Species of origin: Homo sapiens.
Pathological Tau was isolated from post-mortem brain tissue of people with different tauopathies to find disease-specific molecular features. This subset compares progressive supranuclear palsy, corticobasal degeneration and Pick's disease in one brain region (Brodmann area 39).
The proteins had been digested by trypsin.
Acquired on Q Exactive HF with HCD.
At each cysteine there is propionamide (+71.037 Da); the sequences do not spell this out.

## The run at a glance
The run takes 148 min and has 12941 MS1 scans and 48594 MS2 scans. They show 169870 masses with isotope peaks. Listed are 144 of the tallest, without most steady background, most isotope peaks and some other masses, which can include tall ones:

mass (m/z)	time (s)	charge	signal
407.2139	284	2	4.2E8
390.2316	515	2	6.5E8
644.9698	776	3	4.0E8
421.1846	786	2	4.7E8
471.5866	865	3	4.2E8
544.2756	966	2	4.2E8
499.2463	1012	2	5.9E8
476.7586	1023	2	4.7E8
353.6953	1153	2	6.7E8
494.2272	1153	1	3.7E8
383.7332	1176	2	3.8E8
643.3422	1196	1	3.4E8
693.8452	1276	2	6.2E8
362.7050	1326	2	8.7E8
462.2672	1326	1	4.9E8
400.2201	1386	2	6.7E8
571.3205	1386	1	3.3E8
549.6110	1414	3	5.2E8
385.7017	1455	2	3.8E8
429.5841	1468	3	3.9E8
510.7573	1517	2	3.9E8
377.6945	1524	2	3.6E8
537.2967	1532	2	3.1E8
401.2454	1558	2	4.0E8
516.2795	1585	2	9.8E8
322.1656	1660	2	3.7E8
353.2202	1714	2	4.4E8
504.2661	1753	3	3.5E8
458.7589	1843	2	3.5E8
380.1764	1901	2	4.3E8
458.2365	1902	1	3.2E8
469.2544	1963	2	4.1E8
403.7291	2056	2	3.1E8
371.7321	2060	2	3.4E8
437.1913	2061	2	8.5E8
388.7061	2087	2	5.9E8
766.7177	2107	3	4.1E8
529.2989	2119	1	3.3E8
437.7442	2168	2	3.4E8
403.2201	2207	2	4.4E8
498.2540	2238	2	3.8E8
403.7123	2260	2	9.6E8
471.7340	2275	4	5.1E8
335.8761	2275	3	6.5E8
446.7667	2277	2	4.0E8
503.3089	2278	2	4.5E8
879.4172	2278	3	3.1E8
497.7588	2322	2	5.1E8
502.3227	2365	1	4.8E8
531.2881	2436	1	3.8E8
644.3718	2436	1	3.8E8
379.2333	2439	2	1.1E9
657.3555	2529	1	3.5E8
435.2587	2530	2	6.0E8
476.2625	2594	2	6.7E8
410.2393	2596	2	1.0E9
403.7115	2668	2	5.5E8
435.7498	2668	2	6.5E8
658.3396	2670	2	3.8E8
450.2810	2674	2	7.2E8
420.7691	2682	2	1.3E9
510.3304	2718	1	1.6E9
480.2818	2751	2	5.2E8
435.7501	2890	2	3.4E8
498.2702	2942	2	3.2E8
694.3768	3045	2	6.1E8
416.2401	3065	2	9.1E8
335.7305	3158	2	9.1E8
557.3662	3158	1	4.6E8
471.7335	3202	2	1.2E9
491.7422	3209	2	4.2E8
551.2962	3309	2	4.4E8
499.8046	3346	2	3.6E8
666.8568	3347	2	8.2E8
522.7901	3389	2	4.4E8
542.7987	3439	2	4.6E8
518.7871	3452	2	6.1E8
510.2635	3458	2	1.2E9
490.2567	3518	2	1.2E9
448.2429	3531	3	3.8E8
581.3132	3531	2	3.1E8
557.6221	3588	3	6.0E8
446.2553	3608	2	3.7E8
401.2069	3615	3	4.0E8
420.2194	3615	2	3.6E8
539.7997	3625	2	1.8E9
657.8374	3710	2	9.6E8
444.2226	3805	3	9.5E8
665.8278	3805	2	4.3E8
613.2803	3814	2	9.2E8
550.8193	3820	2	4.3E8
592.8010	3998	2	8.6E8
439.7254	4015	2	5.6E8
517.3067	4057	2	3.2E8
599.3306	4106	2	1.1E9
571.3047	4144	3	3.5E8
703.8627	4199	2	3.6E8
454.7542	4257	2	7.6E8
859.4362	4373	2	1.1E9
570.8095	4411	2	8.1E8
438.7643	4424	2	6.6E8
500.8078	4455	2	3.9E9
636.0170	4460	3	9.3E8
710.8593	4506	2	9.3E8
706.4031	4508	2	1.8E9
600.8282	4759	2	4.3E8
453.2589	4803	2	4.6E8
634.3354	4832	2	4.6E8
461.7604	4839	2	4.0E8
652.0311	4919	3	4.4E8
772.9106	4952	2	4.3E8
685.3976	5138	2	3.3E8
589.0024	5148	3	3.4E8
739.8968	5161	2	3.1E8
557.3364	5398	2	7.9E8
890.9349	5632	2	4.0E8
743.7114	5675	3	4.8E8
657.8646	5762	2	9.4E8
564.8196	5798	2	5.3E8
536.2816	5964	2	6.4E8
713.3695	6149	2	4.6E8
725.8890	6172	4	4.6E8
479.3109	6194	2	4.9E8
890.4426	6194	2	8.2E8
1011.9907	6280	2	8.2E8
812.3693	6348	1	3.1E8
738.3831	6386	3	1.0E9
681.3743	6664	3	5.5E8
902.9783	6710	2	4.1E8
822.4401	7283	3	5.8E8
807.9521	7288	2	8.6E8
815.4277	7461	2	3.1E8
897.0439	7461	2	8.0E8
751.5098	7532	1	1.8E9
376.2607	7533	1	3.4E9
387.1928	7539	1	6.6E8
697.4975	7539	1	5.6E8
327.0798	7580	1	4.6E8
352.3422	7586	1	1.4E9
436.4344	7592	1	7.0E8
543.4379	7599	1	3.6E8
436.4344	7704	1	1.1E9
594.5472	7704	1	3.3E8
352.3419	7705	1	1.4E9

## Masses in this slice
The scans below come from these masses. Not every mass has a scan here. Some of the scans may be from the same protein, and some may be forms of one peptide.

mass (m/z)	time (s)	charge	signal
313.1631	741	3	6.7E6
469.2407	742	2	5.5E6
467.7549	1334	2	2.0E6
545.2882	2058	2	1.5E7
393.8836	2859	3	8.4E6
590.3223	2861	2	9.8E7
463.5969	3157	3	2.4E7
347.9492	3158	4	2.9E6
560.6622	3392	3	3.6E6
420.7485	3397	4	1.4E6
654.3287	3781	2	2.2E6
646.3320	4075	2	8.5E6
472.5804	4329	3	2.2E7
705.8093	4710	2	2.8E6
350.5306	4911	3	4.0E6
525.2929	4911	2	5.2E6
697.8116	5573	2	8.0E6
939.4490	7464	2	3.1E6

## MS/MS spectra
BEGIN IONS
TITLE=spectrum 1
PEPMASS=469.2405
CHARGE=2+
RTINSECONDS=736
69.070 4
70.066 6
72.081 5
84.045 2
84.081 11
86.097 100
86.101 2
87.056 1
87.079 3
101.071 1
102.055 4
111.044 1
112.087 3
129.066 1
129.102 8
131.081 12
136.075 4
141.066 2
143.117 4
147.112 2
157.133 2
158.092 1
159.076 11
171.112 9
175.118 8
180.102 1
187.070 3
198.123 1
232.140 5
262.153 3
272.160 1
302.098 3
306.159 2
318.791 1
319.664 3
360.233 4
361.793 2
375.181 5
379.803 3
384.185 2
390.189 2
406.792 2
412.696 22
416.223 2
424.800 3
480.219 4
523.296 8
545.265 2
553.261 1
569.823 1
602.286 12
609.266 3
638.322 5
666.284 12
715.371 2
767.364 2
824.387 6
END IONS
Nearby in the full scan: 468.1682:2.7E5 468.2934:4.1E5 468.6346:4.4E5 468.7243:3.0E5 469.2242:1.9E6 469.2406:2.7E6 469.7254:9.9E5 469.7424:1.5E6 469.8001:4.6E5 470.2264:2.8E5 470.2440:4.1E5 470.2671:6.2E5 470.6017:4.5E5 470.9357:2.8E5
Proposed peptides:
1. IGQ(deam)DYKGR	very strong, 99%
Source protein: Versican core protein (VCAN, P13611)
Matched peaks: 175.12: y1, 232.14: y2, 360.23: y3, 523.30: y4, 262.15: y4 2+, 638.32: y5, 319.66: y5 2+, 767.36: y6, 384.19: y6 2+, 824.39: y7, 412.70: y7 2+, 171.11: b2, 158.09: y1-NH3, 375.18: y6-H2O 2+, 143.12: a2, 272.16: a3, 159.08: GQ(deam)-CO internal, 187.07: GQ(deam) internal, 302.10: GQ(deam)D internal, 84.08: immonium K-NH3, 86.10: immonium L/I, 112.09: immonium R-NH3, 136.08: immonium Y

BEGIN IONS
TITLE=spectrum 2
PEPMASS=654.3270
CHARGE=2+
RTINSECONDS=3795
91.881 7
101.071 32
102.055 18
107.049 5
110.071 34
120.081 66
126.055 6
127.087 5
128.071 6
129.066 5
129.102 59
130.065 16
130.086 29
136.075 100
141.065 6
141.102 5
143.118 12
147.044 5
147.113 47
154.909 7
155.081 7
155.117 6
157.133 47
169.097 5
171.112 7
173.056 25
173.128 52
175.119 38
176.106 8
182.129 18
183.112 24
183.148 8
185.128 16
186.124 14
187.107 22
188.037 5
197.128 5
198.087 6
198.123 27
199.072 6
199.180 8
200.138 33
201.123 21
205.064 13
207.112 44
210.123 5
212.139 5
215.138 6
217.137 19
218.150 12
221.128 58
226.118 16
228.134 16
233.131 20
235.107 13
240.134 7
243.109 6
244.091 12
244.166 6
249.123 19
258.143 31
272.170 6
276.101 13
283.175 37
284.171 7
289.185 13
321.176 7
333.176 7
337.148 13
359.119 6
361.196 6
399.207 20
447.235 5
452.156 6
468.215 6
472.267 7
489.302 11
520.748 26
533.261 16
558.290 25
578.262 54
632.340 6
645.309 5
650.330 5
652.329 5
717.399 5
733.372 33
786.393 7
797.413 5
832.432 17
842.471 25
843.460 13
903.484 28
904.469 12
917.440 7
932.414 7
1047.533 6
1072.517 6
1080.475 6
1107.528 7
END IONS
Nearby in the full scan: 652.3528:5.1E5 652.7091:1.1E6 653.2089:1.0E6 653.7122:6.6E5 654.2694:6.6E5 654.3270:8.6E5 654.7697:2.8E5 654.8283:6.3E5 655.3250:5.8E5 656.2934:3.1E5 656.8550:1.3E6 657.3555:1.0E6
Proposed peptides:
1. SLGM(ox)AVEDTVAAK	very strong, 99%
Source protein: Ketimine reductase mu-crystallin (CRYM, Q14894)
Matched peaks: 147.11: y1, 218.15: y2, 289.19: y3, 489.30: y5, 733.37: y7, 832.43: y8, 903.48: y9, 1107.53: y11, 201.12: b2, 258.14: b3, 129.10: y1-H2O, 130.09: y1-NH3, 200.14: y2-H2O, 183.11: b2-H2O, 240.13: b3-H2O, 173.13: a2, 102.06: immonium E

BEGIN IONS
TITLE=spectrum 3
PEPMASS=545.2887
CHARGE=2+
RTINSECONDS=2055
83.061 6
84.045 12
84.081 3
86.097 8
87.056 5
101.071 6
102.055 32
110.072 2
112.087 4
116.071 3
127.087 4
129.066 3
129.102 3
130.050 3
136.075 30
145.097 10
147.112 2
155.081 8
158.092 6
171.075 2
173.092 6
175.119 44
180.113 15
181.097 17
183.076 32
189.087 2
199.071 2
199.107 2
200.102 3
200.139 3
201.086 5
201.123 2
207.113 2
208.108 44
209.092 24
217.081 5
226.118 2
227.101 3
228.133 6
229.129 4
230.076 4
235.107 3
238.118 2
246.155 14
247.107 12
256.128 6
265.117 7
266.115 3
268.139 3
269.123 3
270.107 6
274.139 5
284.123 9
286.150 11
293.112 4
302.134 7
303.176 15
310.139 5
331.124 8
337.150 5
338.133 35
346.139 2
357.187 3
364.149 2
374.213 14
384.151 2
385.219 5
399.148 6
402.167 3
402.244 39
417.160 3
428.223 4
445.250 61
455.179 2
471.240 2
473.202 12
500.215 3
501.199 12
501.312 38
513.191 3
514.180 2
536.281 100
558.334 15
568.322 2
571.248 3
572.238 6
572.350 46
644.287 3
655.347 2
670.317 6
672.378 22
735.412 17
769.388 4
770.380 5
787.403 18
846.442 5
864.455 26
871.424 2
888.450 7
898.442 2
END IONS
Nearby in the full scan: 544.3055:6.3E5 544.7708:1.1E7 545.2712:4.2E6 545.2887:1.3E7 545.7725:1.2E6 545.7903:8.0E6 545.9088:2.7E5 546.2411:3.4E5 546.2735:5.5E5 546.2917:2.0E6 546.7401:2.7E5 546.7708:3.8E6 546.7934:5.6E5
Proposed peptides:
1. QPEYAVVQR	very strong, 99%
Source protein: Neuronal cell adhesion molecule (NRCAM, Q92823)
Matched peaks: 175.12: y1, 303.18: y2, 402.24: y3, 501.31: y4, 572.35: y5, 735.41: y6, 864.46: y7, 226.12: b2, 787.40: b7, 158.09: y1-NH3, 286.15: y2-NH3, 385.22: y3-NH3, 846.44: y7-H2O, 208.11: b2-H2O, 209.09: b2-NH3, 337.15: b3-H2O, 338.13: b3-NH3, 500.22: b4-H2O, 501.20: b4-NH3, 571.25: b5-H2O, 572.24: b5-NH3, 670.32: b6-H2O, 769.39: b7-H2O, 101.07: a1, 536.28: prec-H2O 2+, 199.11: PE-CO internal, 200.14: VQ-CO internal, 207.11: YA-CO internal, 227.10: PE internal, 228.13: VQ internal, 235.11: YA internal, 265.12: EY-CO internal, 293.11: EY internal, 346.14: EYA-H2O internal, 364.15: EYA internal, 84.05: immonium E-H2O, 102.06: immonium E, 112.09: immonium R-NH3, 136.08: immonium Y

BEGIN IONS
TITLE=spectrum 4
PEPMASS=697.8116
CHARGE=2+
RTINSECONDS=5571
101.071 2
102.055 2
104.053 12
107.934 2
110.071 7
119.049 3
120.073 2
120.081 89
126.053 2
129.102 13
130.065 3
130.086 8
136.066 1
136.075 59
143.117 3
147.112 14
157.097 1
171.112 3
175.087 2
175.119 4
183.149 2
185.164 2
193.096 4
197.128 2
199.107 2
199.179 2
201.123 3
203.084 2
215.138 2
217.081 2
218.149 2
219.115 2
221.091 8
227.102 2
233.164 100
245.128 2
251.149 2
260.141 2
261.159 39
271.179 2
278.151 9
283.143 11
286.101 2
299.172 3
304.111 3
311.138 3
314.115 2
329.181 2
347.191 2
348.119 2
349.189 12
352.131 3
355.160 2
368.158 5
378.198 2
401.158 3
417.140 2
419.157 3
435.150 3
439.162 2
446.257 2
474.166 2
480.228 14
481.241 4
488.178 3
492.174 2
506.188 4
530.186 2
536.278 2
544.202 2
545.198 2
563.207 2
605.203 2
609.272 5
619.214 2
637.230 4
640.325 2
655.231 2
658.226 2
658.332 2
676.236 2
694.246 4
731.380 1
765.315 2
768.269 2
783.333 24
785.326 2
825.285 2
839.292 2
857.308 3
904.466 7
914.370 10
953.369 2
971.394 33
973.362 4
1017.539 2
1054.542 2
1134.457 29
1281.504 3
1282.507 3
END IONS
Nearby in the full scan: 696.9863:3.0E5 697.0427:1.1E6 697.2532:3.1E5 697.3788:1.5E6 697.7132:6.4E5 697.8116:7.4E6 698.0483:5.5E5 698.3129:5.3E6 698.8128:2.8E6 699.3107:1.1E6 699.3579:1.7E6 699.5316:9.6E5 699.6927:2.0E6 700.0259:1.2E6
Proposed peptides:
1. LFYGMSSEMAMK	very strong, 99%
Source protein: GMP reductase 2 (GMPR2, Q9P2T1)
Matched peaks: 147.11: y1, 278.15: y2, 349.19: y3, 480.23: y4, 609.27: y5, 783.33: y7, 914.37: y8, 971.39: y9, 1134.46: y10, 261.16: b2, 481.24: b4, 129.10: y1-H2O, 130.09: y1-NH3, 260.14: y2-H2O, 233.16: a2, 193.10: YG-CO internal, 203.08: MA internal, 217.08: SE internal, 221.09: YG internal, 283.14: FY-CO internal, 286.10: SSE-H2O internal, 304.11: SSE internal, 311.14: FY internal, 348.12: SEM internal, 352.13: YGM internal, 368.16: FYG internal, 419.16: SEMA internal, 435.15: MSSE internal, 439.16: YGMS internal, 102.06: immonium E, 104.05: immonium M, 120.08: immonium F, 136.08: immonium Y

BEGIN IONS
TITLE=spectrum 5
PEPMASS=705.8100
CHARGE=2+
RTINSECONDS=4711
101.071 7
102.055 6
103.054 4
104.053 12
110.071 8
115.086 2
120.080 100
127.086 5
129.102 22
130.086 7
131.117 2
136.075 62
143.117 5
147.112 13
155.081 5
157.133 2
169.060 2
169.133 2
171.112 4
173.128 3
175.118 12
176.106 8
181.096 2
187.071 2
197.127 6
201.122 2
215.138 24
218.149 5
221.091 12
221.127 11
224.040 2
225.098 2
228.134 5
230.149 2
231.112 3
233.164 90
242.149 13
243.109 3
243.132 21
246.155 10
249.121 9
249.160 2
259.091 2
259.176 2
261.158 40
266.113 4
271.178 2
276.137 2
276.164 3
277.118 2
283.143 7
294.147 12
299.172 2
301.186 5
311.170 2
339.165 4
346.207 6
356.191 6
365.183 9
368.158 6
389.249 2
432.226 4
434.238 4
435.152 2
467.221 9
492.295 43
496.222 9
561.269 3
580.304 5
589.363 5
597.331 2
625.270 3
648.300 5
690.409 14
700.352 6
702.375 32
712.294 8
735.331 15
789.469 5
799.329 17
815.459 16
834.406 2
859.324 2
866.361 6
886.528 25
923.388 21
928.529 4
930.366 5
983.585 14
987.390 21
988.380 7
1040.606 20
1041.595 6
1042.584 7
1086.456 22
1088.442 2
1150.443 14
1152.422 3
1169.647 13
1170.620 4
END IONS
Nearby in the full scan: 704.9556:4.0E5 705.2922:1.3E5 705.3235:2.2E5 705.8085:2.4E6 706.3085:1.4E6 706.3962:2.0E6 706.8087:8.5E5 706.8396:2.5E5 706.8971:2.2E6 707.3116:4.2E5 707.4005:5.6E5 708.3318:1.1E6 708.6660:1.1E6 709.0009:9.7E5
Against scan 4, the neutral mass is about 16.00 Da heavier. Shared peaks include that scan's b2 and y1. Shifted by that mass: scan 4's y2 to 294.15, y3 to 365.18, y4 to 496.22, y5 to 625.27, y7 to 799.33.
Proposed peptides:
1. LFYGMSSEMAM(ox)K	very strong, 99%
Source protein: GMP reductase 2 (GMPR2, Q9P2T1)
Matched peaks: 147.11: y1, 294.15: y2, 365.18: y3, 496.22: y4, 625.27: y5, 712.29: y6, 799.33: y7, 930.37: y8, 987.39: y9, 1150.44: y10, 261.16: b2, 129.10: y1-H2O, 130.09: y1-NH3, 230.15: y2-CH4SO, 276.14: y2-H2O, 277.12: y2-NH3, 301.19: y3-CH4SO, 432.23: y4-CH4SO, 561.27: y5-CH4SO, 648.30: y6-CH4SO, 735.33: y7-CH4SO, 923.39: y9-CH4SO, 1086.46: y10-CH4SO, 233.16: a2, 221.09: YG internal, 368.16: FYG internal, 435.15: MSSE internal, 102.06: immonium E, 104.05: immonium M, 120.08: immonium F, 136.08: immonium Y
Probably mixed in: LEEGPPVTTVLTR/2 at m/z 706.40, with 175.12: y1, 243.13: b2, 276.16: y2, 389.25: y3, 589.36: y5, 690.41: y6, 886.53: y8, 983.59: y9, 1040.61: y10, 1169.65: y11

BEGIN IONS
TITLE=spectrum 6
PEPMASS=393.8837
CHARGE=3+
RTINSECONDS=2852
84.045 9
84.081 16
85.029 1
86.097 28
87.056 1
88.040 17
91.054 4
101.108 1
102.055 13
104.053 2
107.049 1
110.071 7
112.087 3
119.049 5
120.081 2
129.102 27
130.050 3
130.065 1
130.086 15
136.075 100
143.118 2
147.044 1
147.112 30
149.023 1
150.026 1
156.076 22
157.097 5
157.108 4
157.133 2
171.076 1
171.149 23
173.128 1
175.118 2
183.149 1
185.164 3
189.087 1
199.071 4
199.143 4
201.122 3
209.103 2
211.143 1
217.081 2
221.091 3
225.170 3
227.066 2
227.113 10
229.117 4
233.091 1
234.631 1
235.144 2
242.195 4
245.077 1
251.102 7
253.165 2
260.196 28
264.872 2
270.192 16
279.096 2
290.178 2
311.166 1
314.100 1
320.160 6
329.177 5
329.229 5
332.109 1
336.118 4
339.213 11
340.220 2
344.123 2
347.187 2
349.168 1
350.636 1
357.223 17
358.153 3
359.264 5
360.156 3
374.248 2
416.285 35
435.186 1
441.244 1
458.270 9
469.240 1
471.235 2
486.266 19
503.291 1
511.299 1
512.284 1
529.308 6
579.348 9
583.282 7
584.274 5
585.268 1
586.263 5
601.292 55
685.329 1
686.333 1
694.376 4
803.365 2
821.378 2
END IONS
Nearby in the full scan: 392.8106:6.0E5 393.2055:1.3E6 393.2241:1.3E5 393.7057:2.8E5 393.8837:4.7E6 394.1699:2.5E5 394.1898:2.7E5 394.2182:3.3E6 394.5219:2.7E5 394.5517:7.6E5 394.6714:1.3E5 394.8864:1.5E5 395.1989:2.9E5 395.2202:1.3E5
Proposed peptides:
1. RLSEDYGVLK	very strong, 99%
Source protein: Peroxiredoxin-2 (PRDX2, P32119)
Matched peaks: 147.11: y1, 260.20: y2, 359.26: y3, 416.29: y4, 579.35: y5, 290.18: y5 2+, 694.38: y6, 270.19: b2, 357.22: b3, 486.27: b4, 601.29: b5, 821.38: b7, 129.10: y1-H2O, 130.09: y1-NH3, 253.17: b2-NH3, 339.21: b3-H2O, 469.24: b4-NH3, 234.63: b4-H2O 2+, 583.28: b5-H2O, 803.37: b7-H2O, 242.20: a2, 329.23: a3, 458.27: a4, 157.10: GV internal, 173.13: LS-CO internal, 189.09: SE-CO internal, 199.07: SE-H2O internal, 201.12: LS internal, 217.08: SE internal, 221.09: YG internal, 227.07: ED-H2O internal, 245.08: ED internal, 251.10: DY-CO internal, 279.10: DY internal, 320.16: YGV internal, 332.11: SED internal, 336.12: DYG internal, 435.19: DYGV internal, 84.05: immonium E-H2O, 84.08: immonium K-NH3, 86.10: immonium L/I, 88.04: immonium D, 101.11: immonium K, 102.06: immonium E, 112.09: immonium R-NH3, 136.08: immonium Y

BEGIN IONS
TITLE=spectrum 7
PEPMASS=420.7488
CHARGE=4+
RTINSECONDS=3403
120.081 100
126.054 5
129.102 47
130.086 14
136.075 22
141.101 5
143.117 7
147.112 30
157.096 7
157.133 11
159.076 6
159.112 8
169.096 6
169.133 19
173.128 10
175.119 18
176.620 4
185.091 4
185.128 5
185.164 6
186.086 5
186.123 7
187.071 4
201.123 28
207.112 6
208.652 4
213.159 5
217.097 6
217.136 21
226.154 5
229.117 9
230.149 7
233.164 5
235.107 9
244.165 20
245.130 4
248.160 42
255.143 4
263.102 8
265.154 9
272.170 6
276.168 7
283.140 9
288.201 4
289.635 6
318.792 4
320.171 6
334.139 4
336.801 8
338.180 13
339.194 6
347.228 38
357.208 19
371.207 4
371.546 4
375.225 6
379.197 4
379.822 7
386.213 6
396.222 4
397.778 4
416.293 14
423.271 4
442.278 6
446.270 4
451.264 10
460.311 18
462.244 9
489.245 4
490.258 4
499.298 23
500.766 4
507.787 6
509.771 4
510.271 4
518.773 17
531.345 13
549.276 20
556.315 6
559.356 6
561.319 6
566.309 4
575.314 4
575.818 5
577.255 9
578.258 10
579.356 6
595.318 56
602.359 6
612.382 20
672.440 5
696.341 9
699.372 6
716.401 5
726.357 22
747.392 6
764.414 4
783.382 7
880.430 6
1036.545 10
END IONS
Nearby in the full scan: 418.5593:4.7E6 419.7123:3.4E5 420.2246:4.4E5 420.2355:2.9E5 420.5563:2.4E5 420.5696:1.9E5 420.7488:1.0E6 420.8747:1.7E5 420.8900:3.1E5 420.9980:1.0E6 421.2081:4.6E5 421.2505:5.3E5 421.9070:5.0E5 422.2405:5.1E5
Proposed peptides:
1. LSHLKPSSEGLAIVTK	very strong, 99%
Source protein: RNA-binding protein RO60 (RO60, P10155)
Matched peaks: 147.11: y1, 248.16: y2, 347.23: y3, 460.31: y4, 531.35: y5, 201.12: b2, 338.18: b3, 451.26: b4, 579.36: b5, 490.26: b9 2+, 1036.55: b10, 518.77: b10 2+, 575.31: b11 2+, 129.10: y1-H2O, 130.09: y1-NH3, 230.15: y2-H2O, 320.17: b3-H2O, 509.77: b10-H2O 2+, 566.31: b11-H2O 2+, 173.13: a2, 423.27: a4, 510.27: b10-H2O 2+ isotope, 575.82: b11 2+ isotope

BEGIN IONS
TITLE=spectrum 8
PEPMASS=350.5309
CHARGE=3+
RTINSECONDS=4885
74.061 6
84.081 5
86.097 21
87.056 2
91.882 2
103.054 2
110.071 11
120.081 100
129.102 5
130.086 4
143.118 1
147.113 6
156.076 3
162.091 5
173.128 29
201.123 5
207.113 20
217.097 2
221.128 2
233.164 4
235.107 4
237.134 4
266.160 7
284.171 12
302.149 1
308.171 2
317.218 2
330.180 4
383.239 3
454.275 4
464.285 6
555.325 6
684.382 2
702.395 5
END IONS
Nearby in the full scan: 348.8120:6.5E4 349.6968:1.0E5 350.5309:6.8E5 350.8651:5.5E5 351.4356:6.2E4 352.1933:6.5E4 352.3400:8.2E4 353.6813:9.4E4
Proposed peptides:
1. FSLFTAVHK	very strong, 99%
Source protein: GMP reductase 2 (GMPR2, Q9P2T1)
Matched peaks: 147.11: y1, 74.06: y1 2+, 284.17: y2, 383.24: y3, 454.28: y4, 555.33: y5, 702.40: y6, 235.11: b2, 129.10: y1-H2O, 130.09: y1-NH3, 266.16: y2-H2O, 684.38: y6-H2O, 217.10: b2-H2O, 330.18: b3-H2O, 207.11: a2, 173.13: SL-CO internal, 201.12: SL internal, 237.13: VH internal, 308.17: AVH internal, 84.08: immonium K-NH3, 86.10: immonium L/I, 110.07: immonium H, 120.08: immonium F

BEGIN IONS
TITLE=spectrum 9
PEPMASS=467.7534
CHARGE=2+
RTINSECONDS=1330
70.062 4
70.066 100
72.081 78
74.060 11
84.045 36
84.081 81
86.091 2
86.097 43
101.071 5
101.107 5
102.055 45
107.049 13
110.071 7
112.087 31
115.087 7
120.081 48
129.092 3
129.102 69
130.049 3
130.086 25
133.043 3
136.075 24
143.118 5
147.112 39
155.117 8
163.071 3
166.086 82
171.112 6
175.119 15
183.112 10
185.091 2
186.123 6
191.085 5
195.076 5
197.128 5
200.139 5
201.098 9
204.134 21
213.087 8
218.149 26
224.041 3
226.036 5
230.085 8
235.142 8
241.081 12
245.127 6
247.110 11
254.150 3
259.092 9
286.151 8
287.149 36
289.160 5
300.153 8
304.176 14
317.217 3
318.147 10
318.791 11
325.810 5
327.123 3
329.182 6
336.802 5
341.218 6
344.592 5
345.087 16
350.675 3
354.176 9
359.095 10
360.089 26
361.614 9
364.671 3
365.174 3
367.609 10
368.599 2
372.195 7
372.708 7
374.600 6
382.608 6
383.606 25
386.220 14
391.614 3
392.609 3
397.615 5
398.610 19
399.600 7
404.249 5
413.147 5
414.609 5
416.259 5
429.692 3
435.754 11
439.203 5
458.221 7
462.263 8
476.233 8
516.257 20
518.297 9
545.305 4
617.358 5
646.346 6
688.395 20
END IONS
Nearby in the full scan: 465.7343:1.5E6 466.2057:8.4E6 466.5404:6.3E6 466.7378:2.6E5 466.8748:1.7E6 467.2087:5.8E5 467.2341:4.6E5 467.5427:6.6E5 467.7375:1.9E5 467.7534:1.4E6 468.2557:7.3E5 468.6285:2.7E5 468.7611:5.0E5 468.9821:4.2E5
Proposed peptides:
1. VM(ox)AVNSIGK	very strong, 99%
Source protein: Neuronal cell adhesion molecule (NRCAM, Q92823)
Matched peaks: 147.11: y1, 204.13: y2, 317.22: y3, 404.25: y4, 518.30: y5, 617.36: y6, 688.40: y7, 247.11: b2, 318.15: b3, 129.10: y1-H2O, 130.09: y1-NH3, 186.12: y2-H2O, 183.11: b2-CH4SO, 254.15: b3-CH4SO, 435.75: prec-CH4SO 2+, 72.08: immonium V, 84.08: immonium K-NH3, 86.10: immonium L/I, 101.11: immonium K

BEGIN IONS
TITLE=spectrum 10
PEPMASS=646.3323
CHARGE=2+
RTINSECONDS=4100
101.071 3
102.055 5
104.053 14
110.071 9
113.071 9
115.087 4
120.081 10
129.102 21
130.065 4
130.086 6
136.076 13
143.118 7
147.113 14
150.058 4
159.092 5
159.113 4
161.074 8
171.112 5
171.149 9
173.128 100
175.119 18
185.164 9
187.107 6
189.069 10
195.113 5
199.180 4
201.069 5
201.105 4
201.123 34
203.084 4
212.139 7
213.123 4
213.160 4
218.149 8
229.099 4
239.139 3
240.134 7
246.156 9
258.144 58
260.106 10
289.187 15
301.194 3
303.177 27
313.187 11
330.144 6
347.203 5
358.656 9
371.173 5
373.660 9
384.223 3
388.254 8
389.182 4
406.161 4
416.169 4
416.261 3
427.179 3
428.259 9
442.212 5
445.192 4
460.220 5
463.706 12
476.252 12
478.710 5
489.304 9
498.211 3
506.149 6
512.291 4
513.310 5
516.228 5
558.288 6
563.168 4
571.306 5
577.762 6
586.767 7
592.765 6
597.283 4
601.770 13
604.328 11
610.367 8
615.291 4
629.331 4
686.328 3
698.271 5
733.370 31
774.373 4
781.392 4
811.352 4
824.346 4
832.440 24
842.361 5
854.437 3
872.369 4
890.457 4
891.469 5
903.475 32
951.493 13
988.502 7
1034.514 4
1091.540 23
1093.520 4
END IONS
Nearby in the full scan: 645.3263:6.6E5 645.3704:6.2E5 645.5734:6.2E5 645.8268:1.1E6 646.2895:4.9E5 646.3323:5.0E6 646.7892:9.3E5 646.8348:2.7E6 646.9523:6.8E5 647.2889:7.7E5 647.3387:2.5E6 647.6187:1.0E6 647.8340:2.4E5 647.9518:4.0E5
Against scan 2, this peptide measures about 15.99 Da lighter. The peaks in common include scan 2's b3, y1, y2, y3, y5, y7, y8 and y9. Shifted by that mass: that scan's y11 to 1091.54.
Proposed peptides:
1. SLGMAVEDTVAAK	very strong, 99%
Source protein: Ketimine reductase mu-crystallin (CRYM, Q14894)
Matched peaks: 147.11: y1, 218.15: y2, 289.19: y3, 388.25: y4, 489.30: y5, 604.33: y6, 733.37: y7, 832.44: y8, 903.48: y9, 1034.51: y10, 1091.54: y11, 201.12: b2, 258.14: b3, 389.18: b4, 460.22: b5, 129.10: y1-H2O, 130.09: y1-NH3, 240.13: b3-H2O, 371.17: b4-H2O, 442.21: b5-H2O, 173.13: a2, 143.12: LG-CO internal, 161.07: GM-CO internal, 171.11: LG internal, 189.07: GM internal, 203.08: MA internal, 260.11: GMA internal, 445.19: VEDT internal, 102.06: immonium E, 104.05: immonium M

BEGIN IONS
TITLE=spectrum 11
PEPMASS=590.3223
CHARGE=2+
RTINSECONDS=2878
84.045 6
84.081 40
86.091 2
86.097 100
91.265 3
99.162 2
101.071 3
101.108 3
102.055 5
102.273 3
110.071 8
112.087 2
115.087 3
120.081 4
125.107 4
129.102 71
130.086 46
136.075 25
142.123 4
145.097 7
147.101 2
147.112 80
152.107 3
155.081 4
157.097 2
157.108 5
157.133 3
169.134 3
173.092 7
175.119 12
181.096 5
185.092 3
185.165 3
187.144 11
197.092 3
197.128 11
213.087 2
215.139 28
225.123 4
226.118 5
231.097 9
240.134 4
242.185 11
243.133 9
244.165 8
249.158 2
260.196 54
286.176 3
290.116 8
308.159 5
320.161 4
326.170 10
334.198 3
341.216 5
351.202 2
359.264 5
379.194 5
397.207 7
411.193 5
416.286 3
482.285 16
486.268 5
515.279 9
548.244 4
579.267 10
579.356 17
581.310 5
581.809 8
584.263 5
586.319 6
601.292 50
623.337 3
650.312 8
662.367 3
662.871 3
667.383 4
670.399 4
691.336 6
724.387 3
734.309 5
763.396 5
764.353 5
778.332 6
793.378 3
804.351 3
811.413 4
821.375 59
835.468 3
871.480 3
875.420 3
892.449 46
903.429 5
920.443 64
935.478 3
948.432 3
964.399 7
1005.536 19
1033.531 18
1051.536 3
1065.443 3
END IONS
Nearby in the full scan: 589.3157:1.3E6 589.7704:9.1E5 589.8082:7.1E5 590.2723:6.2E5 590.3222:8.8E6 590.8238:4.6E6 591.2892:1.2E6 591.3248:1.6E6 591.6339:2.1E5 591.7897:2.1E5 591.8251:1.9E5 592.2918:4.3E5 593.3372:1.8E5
The same neutral mass as scan 6, at another charge and at about the same time. Recurring here: that scan's b4, b5, b7, y1, y2, y3 and y4.
Proposed peptides:
1. RLSEDYGVLK	very strong, 99%
Source protein: Peroxiredoxin-2 (PRDX2, P32119)
Matched peaks: 147.11: y1, 260.20: y2, 359.26: y3, 416.29: y4, 486.27: b4, 601.29: b5, 764.35: b6, 821.38: b7, 411.19: b7 2+, 920.44: b8, 1033.53: b9, 129.10: y1-H2O, 130.09: y1-NH3, 242.19: y2-H2O, 584.26: b5-NH3, 804.35: b7-NH3, 793.38: a7, 892.45: a8, 1005.54: a9, 581.31: prec-H2O 2+, 581.81: prec-NH3 2+, 157.10: GV internal, 320.16: YGV internal, 84.05: immonium E-H2O, 84.08: immonium K-NH3, 86.10: immonium L/I, 101.11: immonium K, 102.06: immonium E, 112.09: immonium R-NH3, 136.08: immonium Y

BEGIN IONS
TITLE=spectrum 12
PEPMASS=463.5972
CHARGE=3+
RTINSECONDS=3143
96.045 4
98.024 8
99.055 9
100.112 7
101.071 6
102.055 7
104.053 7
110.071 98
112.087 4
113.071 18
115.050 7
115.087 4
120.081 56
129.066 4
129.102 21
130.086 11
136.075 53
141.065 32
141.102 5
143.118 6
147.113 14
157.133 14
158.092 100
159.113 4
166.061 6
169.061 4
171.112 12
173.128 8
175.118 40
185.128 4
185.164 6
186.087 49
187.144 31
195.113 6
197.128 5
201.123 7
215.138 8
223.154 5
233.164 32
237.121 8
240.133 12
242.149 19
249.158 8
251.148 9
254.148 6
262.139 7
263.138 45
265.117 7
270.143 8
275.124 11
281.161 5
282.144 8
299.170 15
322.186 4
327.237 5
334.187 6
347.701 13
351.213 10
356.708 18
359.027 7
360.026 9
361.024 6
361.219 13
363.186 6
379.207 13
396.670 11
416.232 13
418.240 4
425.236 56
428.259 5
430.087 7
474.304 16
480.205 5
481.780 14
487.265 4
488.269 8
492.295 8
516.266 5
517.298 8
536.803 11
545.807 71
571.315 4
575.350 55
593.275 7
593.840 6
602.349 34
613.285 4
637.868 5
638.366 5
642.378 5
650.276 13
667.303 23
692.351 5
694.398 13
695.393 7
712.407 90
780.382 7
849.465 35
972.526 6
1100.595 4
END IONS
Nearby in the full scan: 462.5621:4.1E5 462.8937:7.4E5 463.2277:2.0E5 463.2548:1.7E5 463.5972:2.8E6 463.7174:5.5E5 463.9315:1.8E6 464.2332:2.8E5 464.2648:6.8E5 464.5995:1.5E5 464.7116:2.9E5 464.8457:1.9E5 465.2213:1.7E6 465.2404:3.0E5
Proposed peptides:
1. NALGAIHHTISVR	very strong, 99%
Source protein: Neuronal cell adhesion molecule (NRCAM, Q92823)
Matched peaks: 175.12: y1, 361.22: y3, 474.30: y4, 575.35: y5, 712.41: y6, 356.71: y6 2+, 849.47: y7, 425.24: y7 2+, 481.78: y8 2+, 517.30: y9 2+, 545.81: y10 2+, 602.35: y11 2+, 637.87: y12 2+, 186.09: b2, 299.17: b3, 694.40: y6-H2O, 347.70: y6-H2O 2+, 416.23: y7-H2O 2+, 536.80: y10-H2O 2+, 593.84: y11-NH3 2+, 169.06: b2-NH3, 281.16: b3-H2O, 282.14: b3-NH3, 158.09: a2, 101.07: GA-CO internal, 129.07: GA internal, 143.12: LG-CO internal, 157.13: AL-CO internal, 171.11: LG internal, 173.13: IS-CO internal, 185.13: AL internal, 187.14: TI-CO internal, 197.13: TI-H2O internal, 201.12: IS internal, 215.14: TI internal, 223.15: IH-CO internal, 242.15: ALG internal, 251.15: IH internal, 275.12: HH internal, 322.19: AIH internal, 379.21: GAIH internal, 110.07: immonium H, 112.09: immonium R-NH3, 638.37: y12 2+ isotope

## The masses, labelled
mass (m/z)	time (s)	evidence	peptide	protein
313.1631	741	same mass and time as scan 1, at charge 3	IGQ(deam)DYKGR	VCAN
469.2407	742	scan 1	IGQ(deam)DYKGR	VCAN
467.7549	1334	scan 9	VM(ox)AVNSIGK	NRCAM
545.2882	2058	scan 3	QPEYAVVQR	NRCAM
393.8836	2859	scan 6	RLSEDYGVLK	PRDX2
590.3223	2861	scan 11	RLSEDYGVLK	PRDX2
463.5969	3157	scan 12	NALGAIHHTISVR	NRCAM
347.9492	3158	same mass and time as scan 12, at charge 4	NALGAIHHTISVR	NRCAM
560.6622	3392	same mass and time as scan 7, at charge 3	LSHLKPSSEGLAIVTK	RO60
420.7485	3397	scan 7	LSHLKPSSEGLAIVTK	RO60
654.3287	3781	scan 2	SLGM(ox)AVEDTVAAK	CRYM
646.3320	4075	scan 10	SLGMAVEDTVAAK	CRYM
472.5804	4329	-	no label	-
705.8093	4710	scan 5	LFYGMSSEMAM(ox)K	GMPR2
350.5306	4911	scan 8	FSLFTAVHK	GMPR2
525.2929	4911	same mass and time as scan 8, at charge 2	FSLFTAVHK	GMPR2
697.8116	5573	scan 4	LFYGMSSEMAMK	GMPR2
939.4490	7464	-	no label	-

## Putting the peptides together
- Scans 3, 9 and 12: 3 peptides of Neuronal cell adhesion molecule (NRCAM, Q92823). These scans cover residues 344-356, 551-559 and 721-729 of its 1304 residues.
- Scans 4, 5 and 8: 2 peptides of GMP reductase 2 (GMPR2, Q9P2T1). These scans cover residues 70-78 and 265-276 of its 348 residues.